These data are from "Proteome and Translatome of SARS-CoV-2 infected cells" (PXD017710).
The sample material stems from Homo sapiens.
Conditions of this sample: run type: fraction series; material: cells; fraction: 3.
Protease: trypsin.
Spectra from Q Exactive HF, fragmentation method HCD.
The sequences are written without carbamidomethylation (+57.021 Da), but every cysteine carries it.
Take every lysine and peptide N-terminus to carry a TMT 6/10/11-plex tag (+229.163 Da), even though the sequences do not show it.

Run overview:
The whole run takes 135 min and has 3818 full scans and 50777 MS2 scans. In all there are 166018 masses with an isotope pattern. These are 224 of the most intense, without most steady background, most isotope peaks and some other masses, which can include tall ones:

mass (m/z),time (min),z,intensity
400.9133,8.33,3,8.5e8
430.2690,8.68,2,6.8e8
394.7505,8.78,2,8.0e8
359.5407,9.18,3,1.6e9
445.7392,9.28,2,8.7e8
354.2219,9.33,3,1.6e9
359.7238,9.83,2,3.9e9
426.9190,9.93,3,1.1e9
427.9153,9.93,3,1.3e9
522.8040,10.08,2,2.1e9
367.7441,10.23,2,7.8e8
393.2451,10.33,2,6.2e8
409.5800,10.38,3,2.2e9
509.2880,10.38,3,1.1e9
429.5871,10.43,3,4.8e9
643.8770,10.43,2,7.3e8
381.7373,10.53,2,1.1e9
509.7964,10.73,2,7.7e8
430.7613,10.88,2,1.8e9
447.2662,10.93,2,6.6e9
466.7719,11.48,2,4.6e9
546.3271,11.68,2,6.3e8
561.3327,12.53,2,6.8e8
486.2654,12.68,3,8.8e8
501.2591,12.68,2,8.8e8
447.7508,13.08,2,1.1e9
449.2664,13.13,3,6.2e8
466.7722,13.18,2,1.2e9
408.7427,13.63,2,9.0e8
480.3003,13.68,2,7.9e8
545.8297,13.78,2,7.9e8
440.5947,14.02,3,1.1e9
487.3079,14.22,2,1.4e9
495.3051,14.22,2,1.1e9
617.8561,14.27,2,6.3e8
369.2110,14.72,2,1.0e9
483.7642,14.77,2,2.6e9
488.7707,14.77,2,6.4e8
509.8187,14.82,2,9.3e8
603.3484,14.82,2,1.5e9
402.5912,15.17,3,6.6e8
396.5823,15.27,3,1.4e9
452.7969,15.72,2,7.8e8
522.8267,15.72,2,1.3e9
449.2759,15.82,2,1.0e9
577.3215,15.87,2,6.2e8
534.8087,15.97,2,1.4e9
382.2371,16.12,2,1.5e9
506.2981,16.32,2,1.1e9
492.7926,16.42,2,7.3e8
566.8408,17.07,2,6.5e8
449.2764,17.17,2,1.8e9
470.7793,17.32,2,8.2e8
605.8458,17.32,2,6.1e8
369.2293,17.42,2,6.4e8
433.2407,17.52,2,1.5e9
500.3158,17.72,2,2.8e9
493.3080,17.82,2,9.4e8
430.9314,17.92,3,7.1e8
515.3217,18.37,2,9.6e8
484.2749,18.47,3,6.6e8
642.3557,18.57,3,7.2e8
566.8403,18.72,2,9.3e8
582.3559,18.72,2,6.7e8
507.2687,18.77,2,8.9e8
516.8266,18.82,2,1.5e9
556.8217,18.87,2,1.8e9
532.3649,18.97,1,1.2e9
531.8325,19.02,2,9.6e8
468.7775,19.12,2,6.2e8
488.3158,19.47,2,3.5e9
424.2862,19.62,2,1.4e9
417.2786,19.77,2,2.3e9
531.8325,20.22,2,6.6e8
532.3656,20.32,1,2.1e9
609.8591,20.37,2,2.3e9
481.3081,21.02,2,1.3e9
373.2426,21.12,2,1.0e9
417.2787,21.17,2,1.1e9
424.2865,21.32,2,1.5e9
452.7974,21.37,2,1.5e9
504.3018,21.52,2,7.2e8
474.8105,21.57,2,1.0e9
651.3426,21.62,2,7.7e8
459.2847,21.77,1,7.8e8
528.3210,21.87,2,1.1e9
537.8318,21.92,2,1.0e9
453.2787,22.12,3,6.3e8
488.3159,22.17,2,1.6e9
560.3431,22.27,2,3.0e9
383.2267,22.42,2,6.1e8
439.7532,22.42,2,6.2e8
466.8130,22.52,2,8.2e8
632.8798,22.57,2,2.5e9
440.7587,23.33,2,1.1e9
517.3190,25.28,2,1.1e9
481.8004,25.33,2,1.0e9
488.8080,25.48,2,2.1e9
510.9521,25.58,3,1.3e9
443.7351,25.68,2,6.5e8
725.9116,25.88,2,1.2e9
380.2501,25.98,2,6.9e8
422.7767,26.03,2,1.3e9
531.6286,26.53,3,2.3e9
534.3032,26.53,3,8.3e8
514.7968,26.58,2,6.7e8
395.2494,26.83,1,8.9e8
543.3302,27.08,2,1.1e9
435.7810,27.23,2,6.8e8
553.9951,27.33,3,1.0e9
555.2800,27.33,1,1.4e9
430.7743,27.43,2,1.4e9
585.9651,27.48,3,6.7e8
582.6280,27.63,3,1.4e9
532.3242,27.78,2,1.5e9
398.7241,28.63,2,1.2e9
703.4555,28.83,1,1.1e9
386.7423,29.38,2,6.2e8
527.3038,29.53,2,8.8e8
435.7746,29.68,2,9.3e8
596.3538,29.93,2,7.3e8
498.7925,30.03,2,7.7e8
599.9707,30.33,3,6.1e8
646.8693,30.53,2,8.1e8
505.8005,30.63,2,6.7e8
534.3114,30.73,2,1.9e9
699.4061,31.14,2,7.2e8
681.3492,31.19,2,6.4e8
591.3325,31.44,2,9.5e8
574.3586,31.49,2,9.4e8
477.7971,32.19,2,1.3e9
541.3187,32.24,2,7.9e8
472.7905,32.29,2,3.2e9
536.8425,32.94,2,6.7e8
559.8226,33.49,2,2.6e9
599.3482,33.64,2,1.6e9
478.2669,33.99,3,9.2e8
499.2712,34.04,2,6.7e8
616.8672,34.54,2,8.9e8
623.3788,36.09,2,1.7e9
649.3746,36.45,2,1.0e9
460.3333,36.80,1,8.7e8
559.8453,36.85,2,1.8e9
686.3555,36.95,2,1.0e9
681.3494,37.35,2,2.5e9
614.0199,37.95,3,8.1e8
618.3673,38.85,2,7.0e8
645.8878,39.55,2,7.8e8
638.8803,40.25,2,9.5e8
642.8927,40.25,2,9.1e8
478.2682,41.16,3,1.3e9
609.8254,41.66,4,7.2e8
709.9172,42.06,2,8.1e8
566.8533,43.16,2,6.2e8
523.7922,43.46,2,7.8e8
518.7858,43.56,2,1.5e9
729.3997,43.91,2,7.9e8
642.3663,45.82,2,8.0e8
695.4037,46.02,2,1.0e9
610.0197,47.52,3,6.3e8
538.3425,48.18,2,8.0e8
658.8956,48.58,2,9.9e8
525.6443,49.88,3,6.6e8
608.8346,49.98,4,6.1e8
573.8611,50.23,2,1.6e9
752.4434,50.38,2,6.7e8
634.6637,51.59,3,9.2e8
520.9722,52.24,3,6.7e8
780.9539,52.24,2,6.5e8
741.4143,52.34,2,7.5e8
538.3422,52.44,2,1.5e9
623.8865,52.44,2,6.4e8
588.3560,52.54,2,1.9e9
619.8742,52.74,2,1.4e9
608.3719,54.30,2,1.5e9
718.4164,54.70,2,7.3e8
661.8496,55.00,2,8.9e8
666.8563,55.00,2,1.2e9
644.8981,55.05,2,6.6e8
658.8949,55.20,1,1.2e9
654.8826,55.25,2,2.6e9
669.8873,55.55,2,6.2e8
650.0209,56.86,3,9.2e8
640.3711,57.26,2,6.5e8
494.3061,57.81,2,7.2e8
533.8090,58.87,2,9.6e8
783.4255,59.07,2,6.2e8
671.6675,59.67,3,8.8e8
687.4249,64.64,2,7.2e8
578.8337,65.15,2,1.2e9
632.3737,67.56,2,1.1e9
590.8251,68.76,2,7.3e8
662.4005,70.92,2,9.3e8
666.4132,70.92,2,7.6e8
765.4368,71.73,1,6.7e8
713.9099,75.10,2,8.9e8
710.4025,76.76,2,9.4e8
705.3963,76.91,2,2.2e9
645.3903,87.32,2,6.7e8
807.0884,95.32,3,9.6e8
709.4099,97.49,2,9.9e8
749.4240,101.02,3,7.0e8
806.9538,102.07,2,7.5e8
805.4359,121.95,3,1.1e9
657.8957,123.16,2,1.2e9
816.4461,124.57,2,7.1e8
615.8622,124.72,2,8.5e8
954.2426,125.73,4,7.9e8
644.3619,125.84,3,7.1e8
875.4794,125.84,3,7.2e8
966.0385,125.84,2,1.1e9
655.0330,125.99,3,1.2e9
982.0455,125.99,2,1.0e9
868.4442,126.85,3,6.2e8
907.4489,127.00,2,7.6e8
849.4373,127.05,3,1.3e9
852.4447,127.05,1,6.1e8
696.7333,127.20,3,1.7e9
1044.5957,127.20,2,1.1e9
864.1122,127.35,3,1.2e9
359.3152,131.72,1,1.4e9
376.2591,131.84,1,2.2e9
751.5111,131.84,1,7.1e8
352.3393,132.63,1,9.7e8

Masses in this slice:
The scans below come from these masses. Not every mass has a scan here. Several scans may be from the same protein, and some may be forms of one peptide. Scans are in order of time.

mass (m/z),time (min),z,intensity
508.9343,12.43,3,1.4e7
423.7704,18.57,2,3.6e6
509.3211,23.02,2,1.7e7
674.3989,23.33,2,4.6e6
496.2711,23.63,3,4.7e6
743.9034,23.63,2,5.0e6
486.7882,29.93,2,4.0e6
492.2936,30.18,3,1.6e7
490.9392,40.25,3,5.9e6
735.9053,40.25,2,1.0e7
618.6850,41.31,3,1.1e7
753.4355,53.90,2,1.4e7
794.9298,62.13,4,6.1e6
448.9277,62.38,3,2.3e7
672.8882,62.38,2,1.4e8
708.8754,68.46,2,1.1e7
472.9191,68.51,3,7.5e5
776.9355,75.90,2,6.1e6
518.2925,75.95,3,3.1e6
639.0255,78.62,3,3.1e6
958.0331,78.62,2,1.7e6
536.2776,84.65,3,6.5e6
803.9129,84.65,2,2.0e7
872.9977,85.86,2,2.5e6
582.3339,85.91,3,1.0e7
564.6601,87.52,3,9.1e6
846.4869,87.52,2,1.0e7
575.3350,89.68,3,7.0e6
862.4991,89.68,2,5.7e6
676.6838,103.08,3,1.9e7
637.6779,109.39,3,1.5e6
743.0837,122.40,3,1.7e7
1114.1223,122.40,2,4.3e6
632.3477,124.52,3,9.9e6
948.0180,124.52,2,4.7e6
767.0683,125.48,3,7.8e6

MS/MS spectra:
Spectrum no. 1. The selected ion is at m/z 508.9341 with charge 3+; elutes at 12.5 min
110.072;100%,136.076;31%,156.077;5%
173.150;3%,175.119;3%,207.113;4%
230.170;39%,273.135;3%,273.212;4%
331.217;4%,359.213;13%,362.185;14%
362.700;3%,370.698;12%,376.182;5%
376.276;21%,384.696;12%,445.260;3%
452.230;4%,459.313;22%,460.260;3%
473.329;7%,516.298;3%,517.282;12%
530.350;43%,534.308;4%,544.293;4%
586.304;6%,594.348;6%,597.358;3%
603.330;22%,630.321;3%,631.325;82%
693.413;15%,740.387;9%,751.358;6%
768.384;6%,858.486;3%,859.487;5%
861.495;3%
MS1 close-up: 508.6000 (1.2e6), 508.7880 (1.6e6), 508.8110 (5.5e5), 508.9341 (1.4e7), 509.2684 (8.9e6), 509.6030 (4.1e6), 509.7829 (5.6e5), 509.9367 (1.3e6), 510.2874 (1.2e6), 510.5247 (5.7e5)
Call: ETGNHYAM[Oxidation]K 99%
From: cAMP-dependent protein kinase catalytic subunit alpha (PRKACA, P17612)
Fragment assignments: 376.276 y1, 594.348 y3, 359.213 b1, 460.260 b2, 517.282 b3, 631.325 b4, 768.384 b5, 384.696 b5 2+, 459.313 y2-CH4SO, 530.350 y3-CH4SO, 693.413 y4-CH4SO, 740.387 y4-NH3, 370.698 y4-NH3 2+, 751.358 b5-NH3, 376.182 b5-NH3 2+, 331.217 a1, 603.330 a4, 110.072 imm. H, 136.076 imm. Y, 230.170 whole tag

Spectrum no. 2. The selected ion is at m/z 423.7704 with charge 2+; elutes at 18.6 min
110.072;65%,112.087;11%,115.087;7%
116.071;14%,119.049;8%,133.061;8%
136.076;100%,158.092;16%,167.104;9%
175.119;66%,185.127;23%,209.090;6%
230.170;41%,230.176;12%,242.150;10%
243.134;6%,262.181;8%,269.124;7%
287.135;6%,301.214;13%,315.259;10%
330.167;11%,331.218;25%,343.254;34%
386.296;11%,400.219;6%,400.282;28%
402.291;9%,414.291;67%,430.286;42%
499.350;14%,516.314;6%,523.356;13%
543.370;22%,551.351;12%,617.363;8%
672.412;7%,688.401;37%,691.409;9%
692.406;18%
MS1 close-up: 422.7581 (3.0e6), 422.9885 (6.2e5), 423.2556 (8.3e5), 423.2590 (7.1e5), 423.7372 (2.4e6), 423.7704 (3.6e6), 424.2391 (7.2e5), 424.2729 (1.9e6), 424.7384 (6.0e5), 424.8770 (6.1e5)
Call: no reliable match

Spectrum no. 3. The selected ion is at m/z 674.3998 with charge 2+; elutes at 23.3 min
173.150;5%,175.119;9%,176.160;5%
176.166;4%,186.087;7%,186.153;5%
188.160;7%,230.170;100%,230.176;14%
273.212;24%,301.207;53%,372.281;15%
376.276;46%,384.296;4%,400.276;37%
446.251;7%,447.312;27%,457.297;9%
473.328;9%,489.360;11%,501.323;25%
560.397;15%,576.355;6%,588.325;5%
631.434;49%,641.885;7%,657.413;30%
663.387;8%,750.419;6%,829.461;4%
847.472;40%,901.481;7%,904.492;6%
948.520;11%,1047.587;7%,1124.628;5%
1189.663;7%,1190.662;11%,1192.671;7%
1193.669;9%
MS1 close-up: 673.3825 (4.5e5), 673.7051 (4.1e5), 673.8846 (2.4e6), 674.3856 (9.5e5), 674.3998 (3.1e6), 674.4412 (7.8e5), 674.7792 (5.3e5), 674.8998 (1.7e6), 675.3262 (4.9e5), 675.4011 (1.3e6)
Call: AVTPSSEAK 99%
From: Ataxin-2 (ATXN2, Q99700)
Fragment assignments: 376.276 y1, 447.312 y2, 576.355 y3, 663.387 y4, 750.419 y5, 847.472 y6, 948.520 y7, 1047.587 y8, 301.207 b1, 400.276 b2, 501.323 b3, 901.481 b7, 829.461 y6-H2O, 273.212 a1, 372.281 a2, 473.328 a3, 230.170 whole tag

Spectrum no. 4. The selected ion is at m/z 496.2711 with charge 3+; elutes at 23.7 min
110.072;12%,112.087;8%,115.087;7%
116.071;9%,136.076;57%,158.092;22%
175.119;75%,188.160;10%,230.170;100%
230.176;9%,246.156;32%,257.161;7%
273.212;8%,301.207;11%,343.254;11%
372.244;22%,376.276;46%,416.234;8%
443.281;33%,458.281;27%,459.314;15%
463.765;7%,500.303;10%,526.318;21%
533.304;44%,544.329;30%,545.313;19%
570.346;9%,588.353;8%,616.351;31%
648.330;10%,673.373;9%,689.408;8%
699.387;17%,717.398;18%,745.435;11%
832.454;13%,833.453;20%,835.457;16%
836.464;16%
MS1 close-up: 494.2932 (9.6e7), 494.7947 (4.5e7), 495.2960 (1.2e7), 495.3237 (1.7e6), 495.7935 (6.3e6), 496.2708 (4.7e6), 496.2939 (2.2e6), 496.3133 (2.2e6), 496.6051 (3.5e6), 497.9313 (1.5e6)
Call: AAATYEQM[Oxidation]K 98%
From: Dehydrogenase/reductase SDR family member 11 (DHRS11, Q6UWP2)
Fragment assignments: 376.276 y1, 301.207 b1, 372.244 b2, 443.281 b3, 544.329 b4, 459.314 y2-CH4SO, 526.318 b4-H2O, 273.212 a1, 136.076 imm. Y, 230.170 whole tag

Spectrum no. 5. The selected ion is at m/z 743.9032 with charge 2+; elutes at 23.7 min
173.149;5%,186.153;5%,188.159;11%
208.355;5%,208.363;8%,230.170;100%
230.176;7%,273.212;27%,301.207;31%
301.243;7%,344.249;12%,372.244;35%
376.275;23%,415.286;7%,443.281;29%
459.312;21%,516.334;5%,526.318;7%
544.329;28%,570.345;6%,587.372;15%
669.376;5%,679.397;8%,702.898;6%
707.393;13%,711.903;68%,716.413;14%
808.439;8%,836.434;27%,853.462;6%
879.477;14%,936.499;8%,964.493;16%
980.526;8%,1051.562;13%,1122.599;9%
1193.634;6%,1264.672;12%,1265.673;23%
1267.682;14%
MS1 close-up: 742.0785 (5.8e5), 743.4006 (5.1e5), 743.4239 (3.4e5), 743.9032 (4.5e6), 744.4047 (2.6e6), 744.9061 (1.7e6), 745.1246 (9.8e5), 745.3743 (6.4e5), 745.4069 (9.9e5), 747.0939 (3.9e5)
The same neutral mass as scan 4, in a different charge state and at about the same time. Recurring here: scan 4's b1, b2, b3, b4 and y1.
Call: AAATYEQM[Oxidation]K 99%
From: Dehydrogenase/reductase SDR family member 11 (DHRS11, Q6UWP2)
Fragment assignments: 376.275 y1, 301.207 b1, 372.244 b2, 443.281 b3, 544.329 b4, 707.393 b5, 836.434 b6, 964.493 b7, 459.312 y2-CH4SO, 587.372 y3-CH4SO, 716.413 y4-CH4SO, 879.477 y5-CH4SO, 980.526 y6-CH4SO, 1051.562 y7-CH4SO, 1122.599 y8-CH4SO, 526.318 b4-H2O, 273.212 a1, 344.249 a2, 415.286 a3, 516.334 a4, 679.397 a5, 808.439 a6, 936.499 a7, 711.903 prec-CH4SO 2+, 230.170 whole tag

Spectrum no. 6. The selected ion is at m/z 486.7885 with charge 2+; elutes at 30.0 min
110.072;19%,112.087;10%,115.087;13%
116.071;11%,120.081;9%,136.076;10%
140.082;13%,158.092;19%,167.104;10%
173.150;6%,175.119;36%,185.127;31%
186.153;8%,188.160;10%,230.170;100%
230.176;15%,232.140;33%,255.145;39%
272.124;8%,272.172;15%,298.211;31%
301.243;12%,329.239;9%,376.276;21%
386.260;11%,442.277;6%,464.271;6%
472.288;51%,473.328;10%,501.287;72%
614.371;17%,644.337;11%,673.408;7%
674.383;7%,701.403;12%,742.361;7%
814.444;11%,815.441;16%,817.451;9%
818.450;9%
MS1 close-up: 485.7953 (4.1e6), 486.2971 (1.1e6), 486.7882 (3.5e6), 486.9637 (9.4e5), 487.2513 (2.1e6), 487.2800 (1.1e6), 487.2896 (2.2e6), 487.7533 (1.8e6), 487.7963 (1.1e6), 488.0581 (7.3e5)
Call: VGDLSPR 99%
From: SEC14-like protein 2 (SEC14L2, O76054)
Fragment assignments: 175.119 y1, 272.172 y2, 472.288 y4, 644.337 y6, 329.239 b1, 386.260 b2, 501.287 b3, 614.371 b4, 701.403 b5, 158.092 y1-NH3, 255.145 y2-NH3, 301.243 a1, 673.408 a5, 112.087 imm. R-NH3, 230.170 whole tag

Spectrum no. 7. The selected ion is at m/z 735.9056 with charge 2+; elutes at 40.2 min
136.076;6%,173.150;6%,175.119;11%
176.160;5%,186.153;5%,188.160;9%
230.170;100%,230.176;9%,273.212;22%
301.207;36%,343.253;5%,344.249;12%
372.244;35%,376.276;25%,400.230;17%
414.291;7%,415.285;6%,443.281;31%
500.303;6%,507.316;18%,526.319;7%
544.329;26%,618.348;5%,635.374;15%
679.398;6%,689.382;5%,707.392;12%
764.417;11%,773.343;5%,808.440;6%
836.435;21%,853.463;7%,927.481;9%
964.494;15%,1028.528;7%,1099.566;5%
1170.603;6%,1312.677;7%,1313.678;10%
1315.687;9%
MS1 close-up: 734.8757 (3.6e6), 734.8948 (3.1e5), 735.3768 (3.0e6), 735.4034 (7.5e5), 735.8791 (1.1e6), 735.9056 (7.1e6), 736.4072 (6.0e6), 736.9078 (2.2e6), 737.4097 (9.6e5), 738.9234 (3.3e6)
Relative to scan 4, the neutral mass is about 15.99 Da lighter. Recurring here: scan 4's b1, b2, b3, b4 and y1.
Call: AAATYEQMK 99%
From: Dehydrogenase/reductase SDR family member 11 (DHRS11, Q6UWP2)
Fragment assignments: 376.276 y1, 507.316 y2, 635.374 y3, 764.417 y4, 927.481 y5, 1028.528 y6, 1099.566 y7, 1170.603 y8, 301.207 b1, 372.244 b2, 443.281 b3, 544.329 b4, 707.392 b5, 836.435 b6, 964.494 b7, 618.348 y3-NH3, 526.319 b4-H2O, 689.382 b5-H2O, 273.212 a1, 344.249 a2, 415.285 a3, 679.398 a5, 808.440 a6, 136.076 imm. Y, 230.170 whole tag

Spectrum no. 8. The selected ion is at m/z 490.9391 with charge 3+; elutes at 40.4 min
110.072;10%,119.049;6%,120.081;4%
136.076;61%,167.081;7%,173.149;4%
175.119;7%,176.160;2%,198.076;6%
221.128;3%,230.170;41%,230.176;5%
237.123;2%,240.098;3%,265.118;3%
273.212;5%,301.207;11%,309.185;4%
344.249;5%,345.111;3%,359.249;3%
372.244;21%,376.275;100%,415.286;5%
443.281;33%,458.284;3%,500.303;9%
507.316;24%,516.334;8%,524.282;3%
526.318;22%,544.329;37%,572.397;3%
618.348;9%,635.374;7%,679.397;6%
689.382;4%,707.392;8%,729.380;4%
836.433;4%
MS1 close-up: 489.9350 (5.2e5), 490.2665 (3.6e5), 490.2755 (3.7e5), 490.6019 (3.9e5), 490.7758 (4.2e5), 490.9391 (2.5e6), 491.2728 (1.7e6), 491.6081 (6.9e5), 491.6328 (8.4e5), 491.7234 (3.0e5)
Same neutral mass as scan 7, in a different charge state and at about the same time. Shared peaks include scan 7's b2, b3, b4, b5, b6, y1, y2 and y3.
Call: AAATYEQMK 99%
From: Dehydrogenase/reductase SDR family member 11 (DHRS11, Q6UWP2)
Fragment assignments: 376.275 y1, 507.316 y2, 635.374 y3, 301.207 b1, 372.244 b2, 443.281 b3, 544.329 b4, 707.392 b5, 836.433 b6, 359.249 y1-NH3, 618.348 y3-NH3, 526.318 b4-H2O, 689.382 b5-H2O, 273.212 a1, 344.249 a2, 415.286 a3, 516.334 a4, 679.397 a5, 237.123 int(TY-CO), 265.118 int(TY), 136.076 imm. Y, 230.170 whole tag

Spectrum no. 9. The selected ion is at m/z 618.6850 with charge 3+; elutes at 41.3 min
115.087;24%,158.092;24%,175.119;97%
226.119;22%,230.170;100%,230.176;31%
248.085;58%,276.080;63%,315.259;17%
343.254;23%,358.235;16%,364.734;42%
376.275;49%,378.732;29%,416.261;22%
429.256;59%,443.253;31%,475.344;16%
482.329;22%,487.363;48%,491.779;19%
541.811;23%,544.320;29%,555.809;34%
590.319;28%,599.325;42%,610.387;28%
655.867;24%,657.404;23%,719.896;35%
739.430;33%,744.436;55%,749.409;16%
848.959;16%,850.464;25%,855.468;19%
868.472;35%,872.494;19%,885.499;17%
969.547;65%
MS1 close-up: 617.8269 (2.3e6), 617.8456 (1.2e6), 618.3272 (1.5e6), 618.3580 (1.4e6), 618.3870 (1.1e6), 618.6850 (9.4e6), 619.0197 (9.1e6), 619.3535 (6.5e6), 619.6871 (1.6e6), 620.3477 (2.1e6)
Call: LRQEEPQSLQAAVR 99%
From: Protein PML (PML, P29590)
Fragment assignments: 175.119 y1, 416.261 y4, 544.320 y5, 657.404 y6, 744.436 y7, 872.494 y8, 969.547 y9, 343.254 b1, 378.732 b4 2+, 885.499 b5, 443.253 b5 2+, 491.779 b6 2+, 555.809 b7 2+, 599.325 b8 2+, 655.867 b9 2+, 719.896 b10 2+, 158.092 y1-NH3, 855.468 y8-NH3, 482.329 b2-NH3, 610.387 b3-NH3, 739.430 b4-NH3, 868.472 b5-NH3, 590.319 b8-H2O 2+, 315.259 a1, 226.119 int(PQ), 230.170 whole tag

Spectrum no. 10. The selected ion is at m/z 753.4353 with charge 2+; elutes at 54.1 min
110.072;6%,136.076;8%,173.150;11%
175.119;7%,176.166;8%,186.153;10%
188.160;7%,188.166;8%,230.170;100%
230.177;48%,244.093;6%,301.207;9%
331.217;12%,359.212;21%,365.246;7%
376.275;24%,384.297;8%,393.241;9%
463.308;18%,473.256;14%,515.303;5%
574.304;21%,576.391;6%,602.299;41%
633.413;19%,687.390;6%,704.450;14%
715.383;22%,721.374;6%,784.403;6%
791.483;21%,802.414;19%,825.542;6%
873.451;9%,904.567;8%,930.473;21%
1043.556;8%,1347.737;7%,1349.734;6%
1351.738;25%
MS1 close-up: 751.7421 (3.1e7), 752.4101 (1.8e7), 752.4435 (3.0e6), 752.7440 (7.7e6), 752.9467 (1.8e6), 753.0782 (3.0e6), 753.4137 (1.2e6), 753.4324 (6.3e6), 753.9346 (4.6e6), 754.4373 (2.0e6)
Call: ENELSAGLSK 99%
From: Geminin (GMNN, O75496)
Fragment assignments: 376.275 y1, 463.308 y2, 576.391 y3, 633.413 y4, 704.450 y5, 791.483 y6, 904.567 y7, 359.212 b1, 473.256 b2, 602.299 b3, 715.383 b4, 802.414 b5, 873.451 b6, 930.473 b7, 1043.556 b8, 784.403 b5-H2O, 331.217 a1, 574.304 a3, 687.390 a4, 244.093 int(NE), 230.170 whole tag

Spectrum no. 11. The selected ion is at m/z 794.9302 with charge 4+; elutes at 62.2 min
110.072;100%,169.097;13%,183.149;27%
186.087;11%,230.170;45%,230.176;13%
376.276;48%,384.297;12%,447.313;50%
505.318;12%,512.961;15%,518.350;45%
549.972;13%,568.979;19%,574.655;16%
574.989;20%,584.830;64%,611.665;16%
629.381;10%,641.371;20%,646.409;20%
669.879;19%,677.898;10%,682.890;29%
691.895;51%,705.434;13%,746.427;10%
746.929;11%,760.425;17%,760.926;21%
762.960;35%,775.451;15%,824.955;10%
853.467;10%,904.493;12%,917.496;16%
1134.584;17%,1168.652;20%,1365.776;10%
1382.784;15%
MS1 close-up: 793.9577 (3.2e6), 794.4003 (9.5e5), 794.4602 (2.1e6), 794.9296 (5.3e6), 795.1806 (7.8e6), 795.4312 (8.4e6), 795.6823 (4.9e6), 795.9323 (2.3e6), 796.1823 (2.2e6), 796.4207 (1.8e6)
Call: VTRPQELDLTHQGQPITEEEQAAK 99%
From: Ras-associated and pleckstrin homology domains-containing protein 1 (RAPH1, Q70E73)
Fragment assignments: 376.276 y1, 447.313 y2, 518.350 y3, 646.409 y4, 775.451 y5, 904.493 y6, 1134.584 y8, 1168.652 b8, 584.830 b8 2+, 641.371 b9 2+, 1382.784 b10, 691.895 b10 2+, 760.425 b11 2+, 549.972 b12 3+, 568.979 b13 3+, 611.665 b14 3+, 629.381 y4-NH3, 682.890 b10-H2O 2+, 186.087 int(QG), 110.072 imm. H, 230.170 whole tag, 760.926 b11 2+ isotope

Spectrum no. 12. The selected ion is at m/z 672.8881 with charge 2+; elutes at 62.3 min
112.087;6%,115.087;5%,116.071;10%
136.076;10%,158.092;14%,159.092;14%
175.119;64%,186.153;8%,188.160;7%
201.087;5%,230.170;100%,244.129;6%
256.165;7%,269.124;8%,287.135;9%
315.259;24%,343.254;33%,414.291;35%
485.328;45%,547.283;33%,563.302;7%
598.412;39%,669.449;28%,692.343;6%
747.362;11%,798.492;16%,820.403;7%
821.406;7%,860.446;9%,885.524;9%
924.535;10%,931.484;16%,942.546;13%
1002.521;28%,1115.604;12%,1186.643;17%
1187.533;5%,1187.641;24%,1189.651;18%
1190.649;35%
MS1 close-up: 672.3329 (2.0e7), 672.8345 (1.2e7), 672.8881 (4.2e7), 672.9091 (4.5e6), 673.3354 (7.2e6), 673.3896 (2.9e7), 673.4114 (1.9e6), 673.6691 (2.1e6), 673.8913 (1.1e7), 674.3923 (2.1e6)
Call: LAAIAESGVER 99%
From: Proteasome subunit beta type-6 (PSMB6, P28072)
Fragment assignments: 175.119 y1, 547.283 y5, 747.362 y7, 860.446 y8, 931.484 y9, 1002.521 y10, 343.254 b1, 414.291 b2, 485.328 b3, 598.412 b4, 669.449 b5, 798.492 b6, 885.524 b7, 942.546 b8, 158.092 y1-NH3, 287.135 y2-NH3, 924.535 b8-H2O, 315.259 a1, 201.087 int(AE), 244.129 int(SGV), 256.165 int(AAI), 112.087 imm. R-NH3, 230.170 whole tag

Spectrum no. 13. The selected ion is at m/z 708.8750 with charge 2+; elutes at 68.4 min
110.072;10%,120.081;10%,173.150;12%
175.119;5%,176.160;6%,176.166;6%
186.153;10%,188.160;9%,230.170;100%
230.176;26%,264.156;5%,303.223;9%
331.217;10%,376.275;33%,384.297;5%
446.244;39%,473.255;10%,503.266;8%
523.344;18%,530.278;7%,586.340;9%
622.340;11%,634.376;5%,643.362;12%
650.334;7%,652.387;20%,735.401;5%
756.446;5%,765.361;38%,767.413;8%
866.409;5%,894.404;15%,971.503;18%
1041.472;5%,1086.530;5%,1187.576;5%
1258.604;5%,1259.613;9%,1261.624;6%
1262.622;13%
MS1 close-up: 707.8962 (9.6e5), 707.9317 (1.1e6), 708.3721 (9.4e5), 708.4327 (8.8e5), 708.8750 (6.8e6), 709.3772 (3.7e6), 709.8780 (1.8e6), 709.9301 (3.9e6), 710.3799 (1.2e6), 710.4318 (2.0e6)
Call: TDGFDEFK 99%
From: Protein PML (PML, P29590)
Fragment assignments: 376.275 y1, 523.344 y2, 652.387 y3, 767.413 y4, 971.503 y6, 1086.530 y7, 331.217 b1, 446.244 b2, 503.266 b3, 650.334 b4, 765.361 b5, 894.404 b6, 1041.472 b7, 634.376 y3-H2O, 303.223 a1, 622.340 a4, 866.409 a6, 120.081 imm. F, 230.170 whole tag

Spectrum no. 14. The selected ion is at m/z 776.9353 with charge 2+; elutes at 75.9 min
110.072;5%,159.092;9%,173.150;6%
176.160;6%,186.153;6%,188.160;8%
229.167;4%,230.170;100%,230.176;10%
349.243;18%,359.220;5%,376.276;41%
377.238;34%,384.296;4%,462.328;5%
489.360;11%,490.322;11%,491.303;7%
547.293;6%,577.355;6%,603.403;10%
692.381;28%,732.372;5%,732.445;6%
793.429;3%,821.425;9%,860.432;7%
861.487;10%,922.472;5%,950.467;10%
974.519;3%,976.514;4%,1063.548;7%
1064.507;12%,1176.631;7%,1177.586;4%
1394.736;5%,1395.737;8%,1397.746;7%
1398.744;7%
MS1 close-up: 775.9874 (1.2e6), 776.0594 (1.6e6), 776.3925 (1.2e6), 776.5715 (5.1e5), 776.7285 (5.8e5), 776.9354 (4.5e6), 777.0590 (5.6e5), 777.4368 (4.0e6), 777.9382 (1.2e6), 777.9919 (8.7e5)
Call: FLSDEENLK 99%
From: 6-pyruvoyl tetrahydrobiopterin synthase (PTS, Q03393)
Fragment assignments: 376.276 y1, 489.360 y2, 603.403 y3, 732.445 y4, 861.487 y5, 976.514 y6, 1063.548 y7, 1176.631 y8, 377.238 b1, 490.322 b2, 577.355 b3, 692.381 b4, 821.425 b5, 950.467 b6, 1064.507 b7, 1177.586 b8, 349.243 a1, 462.328 a2, 793.429 a5, 922.472 a6, 230.170 whole tag

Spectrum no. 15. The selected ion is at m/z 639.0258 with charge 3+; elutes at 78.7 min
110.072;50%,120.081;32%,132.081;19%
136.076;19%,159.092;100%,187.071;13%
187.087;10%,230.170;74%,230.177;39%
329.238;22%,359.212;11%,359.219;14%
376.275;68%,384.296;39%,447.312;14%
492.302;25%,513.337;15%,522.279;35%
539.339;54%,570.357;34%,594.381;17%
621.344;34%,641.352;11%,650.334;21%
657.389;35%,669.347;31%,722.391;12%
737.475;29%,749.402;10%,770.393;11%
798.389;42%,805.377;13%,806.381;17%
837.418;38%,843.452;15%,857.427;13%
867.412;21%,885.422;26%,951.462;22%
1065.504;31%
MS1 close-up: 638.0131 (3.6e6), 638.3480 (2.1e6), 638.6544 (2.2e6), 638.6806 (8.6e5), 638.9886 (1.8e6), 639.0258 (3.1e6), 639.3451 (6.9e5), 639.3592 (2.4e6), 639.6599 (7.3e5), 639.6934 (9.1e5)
Call: VYETDNNIVVYK 99%
From: 6-pyruvoyl tetrahydrobiopterin synthase (PTS, Q03393)
Fragment assignments: 376.275 y1, 539.339 y2, 737.475 y4, 329.238 b1, 492.302 b2, 621.344 b3, 722.391 b4, 837.418 b5, 951.462 b6, 1065.504 b7, 136.076 imm. Y, 230.170 whole tag

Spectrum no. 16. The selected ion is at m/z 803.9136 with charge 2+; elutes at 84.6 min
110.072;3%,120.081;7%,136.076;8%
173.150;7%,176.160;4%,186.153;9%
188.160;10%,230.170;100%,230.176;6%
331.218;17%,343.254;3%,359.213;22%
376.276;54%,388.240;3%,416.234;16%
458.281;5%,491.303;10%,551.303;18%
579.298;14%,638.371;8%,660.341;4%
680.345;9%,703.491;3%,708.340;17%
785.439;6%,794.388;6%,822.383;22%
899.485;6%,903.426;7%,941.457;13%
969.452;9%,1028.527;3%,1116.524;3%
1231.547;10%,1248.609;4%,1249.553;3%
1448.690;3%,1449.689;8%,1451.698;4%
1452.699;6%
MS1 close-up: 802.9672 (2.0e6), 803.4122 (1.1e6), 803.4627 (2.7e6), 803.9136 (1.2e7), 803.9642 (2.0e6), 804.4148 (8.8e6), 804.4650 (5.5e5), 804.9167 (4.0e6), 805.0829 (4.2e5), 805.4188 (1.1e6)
Call: EGYENFFDK 99%
From: Cytosolic 5'-nucleotidase 3A (NT5C3A, Q9H0P0)
Fragment assignments: 376.276 y1, 491.303 y2, 638.371 y3, 785.439 y4, 899.485 y5, 1028.527 y6, 1248.609 y8, 359.213 b1, 416.234 b2, 579.298 b3, 708.340 b4, 822.383 b5, 969.452 b6, 1116.524 b7, 1231.547 b8, 331.218 a1, 388.240 a2, 551.303 a3, 680.345 a4, 794.388 a5, 941.457 a6, 120.081 imm. F, 136.076 imm. Y, 230.170 whole tag

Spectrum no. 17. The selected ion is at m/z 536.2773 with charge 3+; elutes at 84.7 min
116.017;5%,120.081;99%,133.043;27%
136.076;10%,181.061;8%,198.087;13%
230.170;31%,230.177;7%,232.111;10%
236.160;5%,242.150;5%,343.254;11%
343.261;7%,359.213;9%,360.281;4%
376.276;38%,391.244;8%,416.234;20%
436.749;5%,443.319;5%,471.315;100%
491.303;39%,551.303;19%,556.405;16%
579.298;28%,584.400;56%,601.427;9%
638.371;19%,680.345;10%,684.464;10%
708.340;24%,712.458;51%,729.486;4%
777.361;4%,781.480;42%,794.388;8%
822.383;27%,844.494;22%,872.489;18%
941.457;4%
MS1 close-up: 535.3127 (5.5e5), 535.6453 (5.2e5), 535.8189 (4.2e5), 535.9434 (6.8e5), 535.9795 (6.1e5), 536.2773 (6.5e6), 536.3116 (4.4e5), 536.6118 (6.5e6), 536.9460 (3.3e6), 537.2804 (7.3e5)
Same neutral mass as scan 16, at another charge and at about the same time. Recurring here: scan 16's b1, b2, b3, b4, b5, y1, y2 and y3.
Call: EGYENFFDK 99%
From: Cytosolic 5'-nucleotidase 3A (NT5C3A, Q9H0P0)
Fragment assignments: 376.276 y1, 491.303 y2, 638.371 y3, 359.213 b1, 416.234 b2, 579.298 b3, 708.340 b4, 822.383 b5, 551.303 a3, 680.345 a4, 794.388 a5, 120.081 imm. F, 136.076 imm. Y, 230.170 whole tag

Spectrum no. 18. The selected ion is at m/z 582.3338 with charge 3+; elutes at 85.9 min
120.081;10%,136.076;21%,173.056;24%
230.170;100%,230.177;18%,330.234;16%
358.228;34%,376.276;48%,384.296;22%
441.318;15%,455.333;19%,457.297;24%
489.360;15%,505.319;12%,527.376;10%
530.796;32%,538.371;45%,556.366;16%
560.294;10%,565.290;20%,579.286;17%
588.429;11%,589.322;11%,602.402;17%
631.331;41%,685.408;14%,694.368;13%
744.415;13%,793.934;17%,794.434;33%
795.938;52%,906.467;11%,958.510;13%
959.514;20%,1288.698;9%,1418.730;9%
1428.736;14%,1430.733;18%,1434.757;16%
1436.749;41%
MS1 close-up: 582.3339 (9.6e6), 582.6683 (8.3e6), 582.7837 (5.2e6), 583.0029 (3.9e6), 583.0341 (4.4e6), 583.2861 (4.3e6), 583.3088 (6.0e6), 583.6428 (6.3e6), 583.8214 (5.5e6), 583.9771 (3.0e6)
Call: QVVESAYEVIK with a sodium ion in place of a proton (+21.982 Da) (unlocalised) 90%
From: L-lactate dehydrogenase A chain (LDHA, P00338)
Fragment assignments: 376.276 y1, 489.360 y2, 588.429 y3, 530.796 y7 2+, 1288.698 y9, 358.228 b1, 457.297 b2, 556.366 b3, 685.408 b4, 330.234 a1, 136.076 imm. Y, 230.170 whole tag

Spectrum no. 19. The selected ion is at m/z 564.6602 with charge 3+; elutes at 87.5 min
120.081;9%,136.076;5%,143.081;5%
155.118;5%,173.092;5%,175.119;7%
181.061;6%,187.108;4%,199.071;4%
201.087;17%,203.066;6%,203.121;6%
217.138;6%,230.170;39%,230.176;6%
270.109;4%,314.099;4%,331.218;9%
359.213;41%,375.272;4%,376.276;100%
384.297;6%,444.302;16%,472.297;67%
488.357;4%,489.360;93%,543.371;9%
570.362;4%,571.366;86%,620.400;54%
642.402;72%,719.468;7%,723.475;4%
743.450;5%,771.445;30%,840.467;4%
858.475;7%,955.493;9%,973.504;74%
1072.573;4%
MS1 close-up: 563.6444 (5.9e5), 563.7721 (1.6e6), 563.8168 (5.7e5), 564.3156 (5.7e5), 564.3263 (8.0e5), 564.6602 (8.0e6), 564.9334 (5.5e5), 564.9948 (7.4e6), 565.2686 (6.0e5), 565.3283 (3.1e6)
Call: EIVAESDVMLK 99%
From: Cytosolic 5'-nucleotidase 3A (NT5C3A, Q9H0P0)
Fragment assignments: 376.276 y1, 489.360 y2, 620.400 y3, 719.468 y4, 359.213 b1, 472.297 b2, 571.366 b3, 642.402 b4, 771.445 b5, 858.475 b6, 973.504 b7, 1072.573 b8, 840.467 b6-H2O, 955.493 b7-H2O, 331.218 a1, 444.302 a2, 543.371 a3, 743.450 a5, 173.092 int(AE-CO), 201.087 int(AE), 203.066 int(SD), 230.170 whole tag

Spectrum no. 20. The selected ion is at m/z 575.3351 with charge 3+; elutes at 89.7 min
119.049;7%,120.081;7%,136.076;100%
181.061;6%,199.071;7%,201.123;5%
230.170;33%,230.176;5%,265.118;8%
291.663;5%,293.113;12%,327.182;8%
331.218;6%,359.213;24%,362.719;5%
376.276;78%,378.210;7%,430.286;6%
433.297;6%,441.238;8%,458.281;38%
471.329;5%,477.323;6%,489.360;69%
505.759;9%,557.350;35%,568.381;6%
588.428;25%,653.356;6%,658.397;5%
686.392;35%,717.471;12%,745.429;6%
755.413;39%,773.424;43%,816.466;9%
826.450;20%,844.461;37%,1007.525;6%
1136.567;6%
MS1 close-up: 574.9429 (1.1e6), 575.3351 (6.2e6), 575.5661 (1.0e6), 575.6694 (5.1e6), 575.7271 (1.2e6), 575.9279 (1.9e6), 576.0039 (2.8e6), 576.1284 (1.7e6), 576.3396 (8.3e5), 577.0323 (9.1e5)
Compared with scan 18, the neutral mass is about 21.00 Da lighter. The peaks in common include scan 18's y1, y2 and y3.
Call: Q[Deamidated]VVESAYEVIK 99%
From: L-lactate dehydrogenase A chain (LDHA, P00338)
Fragment assignments: 376.276 y1, 489.360 y2, 588.428 y3, 717.471 y4, 359.213 b1, 458.281 b2, 557.350 b3, 686.392 b4, 773.424 b5, 844.461 b6, 1007.525 b7, 1136.567 b8, 755.413 b5-H2O, 826.450 b6-H2O, 331.218 a1, 430.286 a2, 658.397 a4, 745.429 a5, 816.466 a6, 265.118 int(YE-CO), 293.113 int(YE), 136.076 imm. Y, 230.170 whole tag

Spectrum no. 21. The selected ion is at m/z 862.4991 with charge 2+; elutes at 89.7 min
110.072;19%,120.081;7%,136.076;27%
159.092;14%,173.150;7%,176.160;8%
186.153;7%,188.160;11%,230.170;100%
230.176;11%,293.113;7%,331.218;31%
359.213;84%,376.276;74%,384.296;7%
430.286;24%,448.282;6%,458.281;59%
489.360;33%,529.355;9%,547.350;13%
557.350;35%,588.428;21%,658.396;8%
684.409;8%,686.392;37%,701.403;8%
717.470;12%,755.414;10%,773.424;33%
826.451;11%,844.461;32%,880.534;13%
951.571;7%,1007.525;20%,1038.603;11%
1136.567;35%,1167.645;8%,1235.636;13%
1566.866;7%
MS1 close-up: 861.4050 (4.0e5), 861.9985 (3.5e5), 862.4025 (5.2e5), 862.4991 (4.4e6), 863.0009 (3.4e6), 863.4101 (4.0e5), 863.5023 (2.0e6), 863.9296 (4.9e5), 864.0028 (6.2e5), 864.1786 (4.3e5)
The same neutral mass as scan 20, at another charge and at about the same time. The peaks in common include scan 20's b5, b6, b7, b8, y1, y2, y3 and y4.
Call: Q[Deamidated]VVESAYEVIK 99%
From: L-lactate dehydrogenase A chain (LDHA, P00338)
Fragment assignments: 376.276 y1, 489.360 y2, 588.428 y3, 717.470 y4, 880.534 y5, 951.571 y6, 1038.603 y7, 1167.645 y8, 359.213 b1, 458.281 b2, 557.350 b3, 686.392 b4, 773.424 b5, 844.461 b6, 1007.525 b7, 1136.567 b8, 1235.636 b9, 755.414 b5-H2O, 826.451 b6-H2O, 331.218 a1, 430.286 a2, 529.355 a3, 658.396 a4, 293.113 int(YE), 136.076 imm. Y, 230.170 whole tag

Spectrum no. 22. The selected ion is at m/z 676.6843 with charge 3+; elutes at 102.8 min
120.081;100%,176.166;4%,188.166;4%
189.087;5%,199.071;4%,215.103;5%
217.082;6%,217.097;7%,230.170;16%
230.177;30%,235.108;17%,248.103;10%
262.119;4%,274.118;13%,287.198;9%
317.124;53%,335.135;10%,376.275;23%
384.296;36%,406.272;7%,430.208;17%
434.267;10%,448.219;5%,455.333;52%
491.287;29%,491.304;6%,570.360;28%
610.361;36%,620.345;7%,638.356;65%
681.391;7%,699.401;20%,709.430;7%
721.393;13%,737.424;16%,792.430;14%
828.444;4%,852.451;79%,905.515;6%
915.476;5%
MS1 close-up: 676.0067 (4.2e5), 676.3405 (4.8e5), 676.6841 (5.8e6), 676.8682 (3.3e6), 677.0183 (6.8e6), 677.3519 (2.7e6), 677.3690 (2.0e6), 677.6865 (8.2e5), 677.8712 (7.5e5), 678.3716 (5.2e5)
Call: no reliable match

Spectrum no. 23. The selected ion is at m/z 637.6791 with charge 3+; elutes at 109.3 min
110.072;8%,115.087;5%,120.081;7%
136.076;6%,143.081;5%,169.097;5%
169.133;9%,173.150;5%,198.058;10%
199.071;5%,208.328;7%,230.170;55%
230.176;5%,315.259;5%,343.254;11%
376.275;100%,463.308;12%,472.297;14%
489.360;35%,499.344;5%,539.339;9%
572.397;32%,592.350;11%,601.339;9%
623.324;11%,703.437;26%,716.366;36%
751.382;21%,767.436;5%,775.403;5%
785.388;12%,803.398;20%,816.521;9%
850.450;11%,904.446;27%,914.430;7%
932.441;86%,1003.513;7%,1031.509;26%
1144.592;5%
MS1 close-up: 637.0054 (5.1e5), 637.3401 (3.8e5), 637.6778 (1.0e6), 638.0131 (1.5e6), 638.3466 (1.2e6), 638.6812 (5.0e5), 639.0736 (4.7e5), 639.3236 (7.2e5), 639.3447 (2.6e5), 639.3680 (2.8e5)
Call: IEEDSEVLM[Oxidation]MIK 55%; alternatively IEEDSEVLMM[Oxidation]IK 45%
From: Protein CutA (CUTA, O60888)
Fragment assignments (top candidate): 376.275 y1, 489.360 y2, 767.436 y4, 343.254 b1, 472.297 b2, 601.339 b3, 716.366 b4, 803.398 b5, 932.441 b6, 1031.509 b7, 1144.592 b8, 703.437 y4-CH4SO, 816.521 y5-CH4SO, 785.388 b5-H2O, 914.430 b6-H2O, 315.259 a1, 775.403 a5, 904.446 a6, 1003.513 a7, 230.170 whole tag

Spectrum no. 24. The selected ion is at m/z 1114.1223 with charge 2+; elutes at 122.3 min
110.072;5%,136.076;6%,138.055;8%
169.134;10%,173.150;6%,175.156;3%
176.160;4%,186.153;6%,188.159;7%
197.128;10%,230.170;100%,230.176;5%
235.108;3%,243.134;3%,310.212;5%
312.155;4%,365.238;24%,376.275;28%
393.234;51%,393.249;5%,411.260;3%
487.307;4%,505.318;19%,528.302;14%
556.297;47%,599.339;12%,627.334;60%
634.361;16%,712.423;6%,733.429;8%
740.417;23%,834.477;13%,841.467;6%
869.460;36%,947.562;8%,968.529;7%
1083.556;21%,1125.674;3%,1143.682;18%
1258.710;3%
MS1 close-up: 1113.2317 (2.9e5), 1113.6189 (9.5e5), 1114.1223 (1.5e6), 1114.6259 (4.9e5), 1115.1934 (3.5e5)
Call: YYAIEVDPVLTVEEK with an M+1 precursor 99%
From: Cytosolic 5'-nucleotidase 3A (NT5C3A, Q9H0P0)
Fragment assignments: 376.275 y1, 505.318 y2, 634.361 y3, 733.429 y4, 834.477 y5, 947.562 y6, 1143.682 y8, 1258.710 y9, 393.234 b1, 556.297 b2, 627.334 b3, 740.417 b4, 869.460 b5, 968.529 b6, 1083.556 b7, 487.307 y2-H2O, 1125.674 y8-H2O, 365.238 a1, 528.302 a2, 599.339 a3, 712.423 a4, 841.467 a5, 169.134 int(PV-CO), 197.128 int(PV), 235.108 int(YA), 243.134 int(IE), 310.212 int(PVL), 312.155 int(VDP), 411.260 int(PVLT), 136.076 imm. Y, 230.170 whole tag

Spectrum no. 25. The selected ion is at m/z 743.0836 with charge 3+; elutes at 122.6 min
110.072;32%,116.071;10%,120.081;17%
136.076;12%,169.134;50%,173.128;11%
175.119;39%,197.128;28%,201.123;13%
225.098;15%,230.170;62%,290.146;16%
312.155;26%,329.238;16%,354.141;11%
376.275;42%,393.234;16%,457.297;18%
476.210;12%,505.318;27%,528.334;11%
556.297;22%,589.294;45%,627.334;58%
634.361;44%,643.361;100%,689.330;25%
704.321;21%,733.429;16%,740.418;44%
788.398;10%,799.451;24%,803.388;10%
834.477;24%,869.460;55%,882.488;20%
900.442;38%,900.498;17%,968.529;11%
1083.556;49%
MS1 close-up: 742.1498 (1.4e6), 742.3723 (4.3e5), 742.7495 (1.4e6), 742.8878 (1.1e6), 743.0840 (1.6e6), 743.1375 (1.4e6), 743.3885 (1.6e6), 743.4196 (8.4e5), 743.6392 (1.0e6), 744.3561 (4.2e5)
Call: YYAIEVDPVLTVEEK with an M+1 precursor 99%
From: Cytosolic 5'-nucleotidase 3A (NT5C3A, Q9H0P0)
Fragment assignments: 376.275 y1, 505.318 y2, 634.361 y3, 733.429 y4, 834.477 y5, 393.234 b1, 556.297 b2, 627.334 b3, 740.418 b4, 869.460 b5, 968.529 b6, 1083.556 b7, 312.155 int(VDP), 136.076 imm. Y, 230.170 whole tag

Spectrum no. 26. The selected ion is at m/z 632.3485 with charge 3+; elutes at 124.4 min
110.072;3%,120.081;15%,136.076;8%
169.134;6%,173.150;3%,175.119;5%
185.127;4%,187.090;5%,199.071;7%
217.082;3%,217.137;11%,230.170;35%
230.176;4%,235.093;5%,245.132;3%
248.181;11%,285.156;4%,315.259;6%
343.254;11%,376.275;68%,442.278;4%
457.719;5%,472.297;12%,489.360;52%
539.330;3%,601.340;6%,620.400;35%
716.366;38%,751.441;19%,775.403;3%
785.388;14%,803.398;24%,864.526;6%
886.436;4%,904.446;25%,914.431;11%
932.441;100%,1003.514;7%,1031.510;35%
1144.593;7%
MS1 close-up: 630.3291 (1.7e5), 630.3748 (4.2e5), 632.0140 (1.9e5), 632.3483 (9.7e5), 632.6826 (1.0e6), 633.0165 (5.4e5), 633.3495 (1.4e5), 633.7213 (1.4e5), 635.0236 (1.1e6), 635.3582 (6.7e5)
Call: IEEDSEVLMMIK 99%
From: Protein CutA (CUTA, O60888)
Fragment assignments: 376.275 y1, 489.360 y2, 620.400 y3, 751.441 y4, 864.526 y5, 343.254 b1, 472.297 b2, 601.340 b3, 716.366 b4, 803.398 b5, 932.441 b6, 1031.510 b7, 1144.593 b8, 785.388 b5-H2O, 914.431 b6-H2O, 315.259 a1, 775.403 a5, 904.446 a6, 1003.514 a7, 199.071 int(SE-H2O), 217.082 int(SE), 217.137 int(LM-CO), 245.132 int(LM), 230.170 whole tag

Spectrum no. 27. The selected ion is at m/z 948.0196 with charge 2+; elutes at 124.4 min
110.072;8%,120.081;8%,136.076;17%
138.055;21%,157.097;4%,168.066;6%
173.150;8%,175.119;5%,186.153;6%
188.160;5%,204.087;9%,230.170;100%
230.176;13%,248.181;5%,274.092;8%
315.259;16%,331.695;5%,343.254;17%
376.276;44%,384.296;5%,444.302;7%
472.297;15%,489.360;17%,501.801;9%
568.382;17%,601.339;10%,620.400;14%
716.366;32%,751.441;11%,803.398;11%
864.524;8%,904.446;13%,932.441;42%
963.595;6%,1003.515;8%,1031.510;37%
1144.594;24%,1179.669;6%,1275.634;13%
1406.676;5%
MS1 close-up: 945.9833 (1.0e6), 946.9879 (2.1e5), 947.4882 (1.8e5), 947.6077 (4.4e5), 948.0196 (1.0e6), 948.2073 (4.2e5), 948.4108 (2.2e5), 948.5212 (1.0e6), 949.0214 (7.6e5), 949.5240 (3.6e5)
Same neutral mass as scan 26, in a different charge state and at about the same time. The peaks in common include scan 26's b6, b7, b8, y1, y2, y3, y4 and y5.
Call: IEEDSEVLMMIK 99%
From: Protein CutA (CUTA, O60888)
Fragment assignments: 376.276 y1, 489.360 y2, 620.400 y3, 751.441 y4, 864.524 y5, 963.595 y6, 1179.669 y8, 343.254 b1, 472.297 b2, 601.339 b3, 716.366 b4, 803.398 b5, 932.441 b6, 1031.510 b7, 1144.594 b8, 1275.634 b9, 1406.676 b10, 315.259 a1, 444.302 a2, 904.446 a6, 1003.515 a7, 230.170 whole tag

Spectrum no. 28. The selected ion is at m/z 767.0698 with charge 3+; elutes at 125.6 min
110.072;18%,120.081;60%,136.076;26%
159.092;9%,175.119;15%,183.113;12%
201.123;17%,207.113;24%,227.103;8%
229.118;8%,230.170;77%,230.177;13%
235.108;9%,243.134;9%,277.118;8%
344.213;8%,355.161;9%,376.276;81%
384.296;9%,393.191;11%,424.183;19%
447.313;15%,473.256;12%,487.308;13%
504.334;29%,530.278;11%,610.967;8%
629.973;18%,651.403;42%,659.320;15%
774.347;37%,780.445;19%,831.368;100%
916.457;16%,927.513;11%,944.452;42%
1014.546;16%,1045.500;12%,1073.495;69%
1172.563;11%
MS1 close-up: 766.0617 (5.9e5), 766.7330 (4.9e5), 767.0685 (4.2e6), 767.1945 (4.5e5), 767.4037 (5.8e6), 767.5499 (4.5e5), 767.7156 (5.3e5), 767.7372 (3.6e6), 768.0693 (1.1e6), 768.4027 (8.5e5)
Call: NEGEDGLEVLSFEFQK 99%
From: Endoplasmic reticulum transmembrane helix translocase (ATP13A1, Q9HD20)
Fragment assignments: 376.276 y1, 504.334 y2, 651.403 y3, 780.445 y4, 927.513 y5, 1014.546 y6, 344.213 b1, 473.256 b2, 530.278 b3, 659.320 b4, 774.347 b5, 831.368 b6, 944.452 b7, 1073.495 b8, 1172.563 b9, 487.308 y2-NH3, 916.457 a7, 1045.500 a8, 183.113 int(LS-H2O), 201.123 int(LS), 207.113 int(SF-CO), 229.118 int(EV), 235.108 int(SF), 243.134 int(LE), 277.118 int(FE), 120.081 imm. F, 230.170 whole tag

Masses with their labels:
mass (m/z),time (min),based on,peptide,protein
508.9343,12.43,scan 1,ETGNHYAM[Oxidation]K,PRKACA
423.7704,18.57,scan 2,unlabelled,-
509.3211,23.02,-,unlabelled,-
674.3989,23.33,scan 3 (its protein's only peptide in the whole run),AVTPSSEAK,ATXN2 (rests on one peptide)
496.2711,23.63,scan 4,AAATYEQM[Oxidation]K,DHRS11
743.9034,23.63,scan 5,AAATYEQM[Oxidation]K,DHRS11
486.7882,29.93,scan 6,VGDLSPR,SEC14L2
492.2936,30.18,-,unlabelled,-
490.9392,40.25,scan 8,AAATYEQMK,DHRS11
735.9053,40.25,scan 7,AAATYEQMK,DHRS11
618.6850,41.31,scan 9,LRQEEPQSLQAAVR,PML
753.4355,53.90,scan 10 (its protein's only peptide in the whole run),ENELSAGLSK,GMNN (rests on one peptide)
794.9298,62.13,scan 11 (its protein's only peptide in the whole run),VTRPQELDLTHQGQPITEEEQAAK,RAPH1 (rests on one peptide)
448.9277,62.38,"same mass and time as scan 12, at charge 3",LAAIAESGVER,PSMB6
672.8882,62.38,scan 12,LAAIAESGVER,PSMB6
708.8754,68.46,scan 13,TDGFDEFK,PML
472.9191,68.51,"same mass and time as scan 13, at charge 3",TDGFDEFK,PML
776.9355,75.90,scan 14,FLSDEENLK,PTS
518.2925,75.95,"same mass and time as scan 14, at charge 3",FLSDEENLK,PTS
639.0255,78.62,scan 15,VYETDNNIVVYK,PTS
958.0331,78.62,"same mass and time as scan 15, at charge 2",VYETDNNIVVYK,PTS
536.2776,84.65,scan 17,EGYENFFDK,NT5C3A
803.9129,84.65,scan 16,EGYENFFDK,NT5C3A
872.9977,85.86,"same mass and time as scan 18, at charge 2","QVVESAYEVIK plus a sodium ion in place of a proton (+21.982 Da), site not determined",LDHA
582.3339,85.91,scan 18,"QVVESAYEVIK, carrying a sodium ion in place of a proton (+21.982 Da) at an undetermined site",LDHA
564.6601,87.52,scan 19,EIVAESDVMLK,NT5C3A
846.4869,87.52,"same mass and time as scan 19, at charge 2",EIVAESDVMLK,NT5C3A
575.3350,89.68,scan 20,Q[Deamidated]VVESAYEVIK,LDHA
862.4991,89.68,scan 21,Q[Deamidated]VVESAYEVIK,LDHA
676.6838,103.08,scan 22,unlabelled,-
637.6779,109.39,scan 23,IEEDSEVLM[Oxidation]MIK (site uncertain),CUTA
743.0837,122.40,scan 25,YYAIEVDPVLTVEEK with an M+1 precursor,NT5C3A
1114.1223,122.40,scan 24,YYAIEVDPVLTVEEK with an M+1 precursor,NT5C3A
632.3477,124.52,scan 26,IEEDSEVLMMIK,CUTA
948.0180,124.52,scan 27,IEEDSEVLMMIK,CUTA
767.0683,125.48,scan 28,NEGEDGLEVLSFEFQK,ATP13A1

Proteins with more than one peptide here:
- Scans 9 and 13: 2 peptides of Protein PML (PML, P29590). These scans cover residues 359-380 of its 882 residues.
- Scans 14 and 15: 2 peptides of 6-pyruvoyl tetrahydrobiopterin synthase (PTS, Q03393). These scans cover residues 30-38 and 132-143 of its 145 residues.
- Scans 16, 17, 19, 24 and 25: 3 peptides of Cytosolic 5'-nucleotidase 3A (NT5C3A, Q9H0P0). These scans cover residues 131-145 and 172-191 of its 336 residues.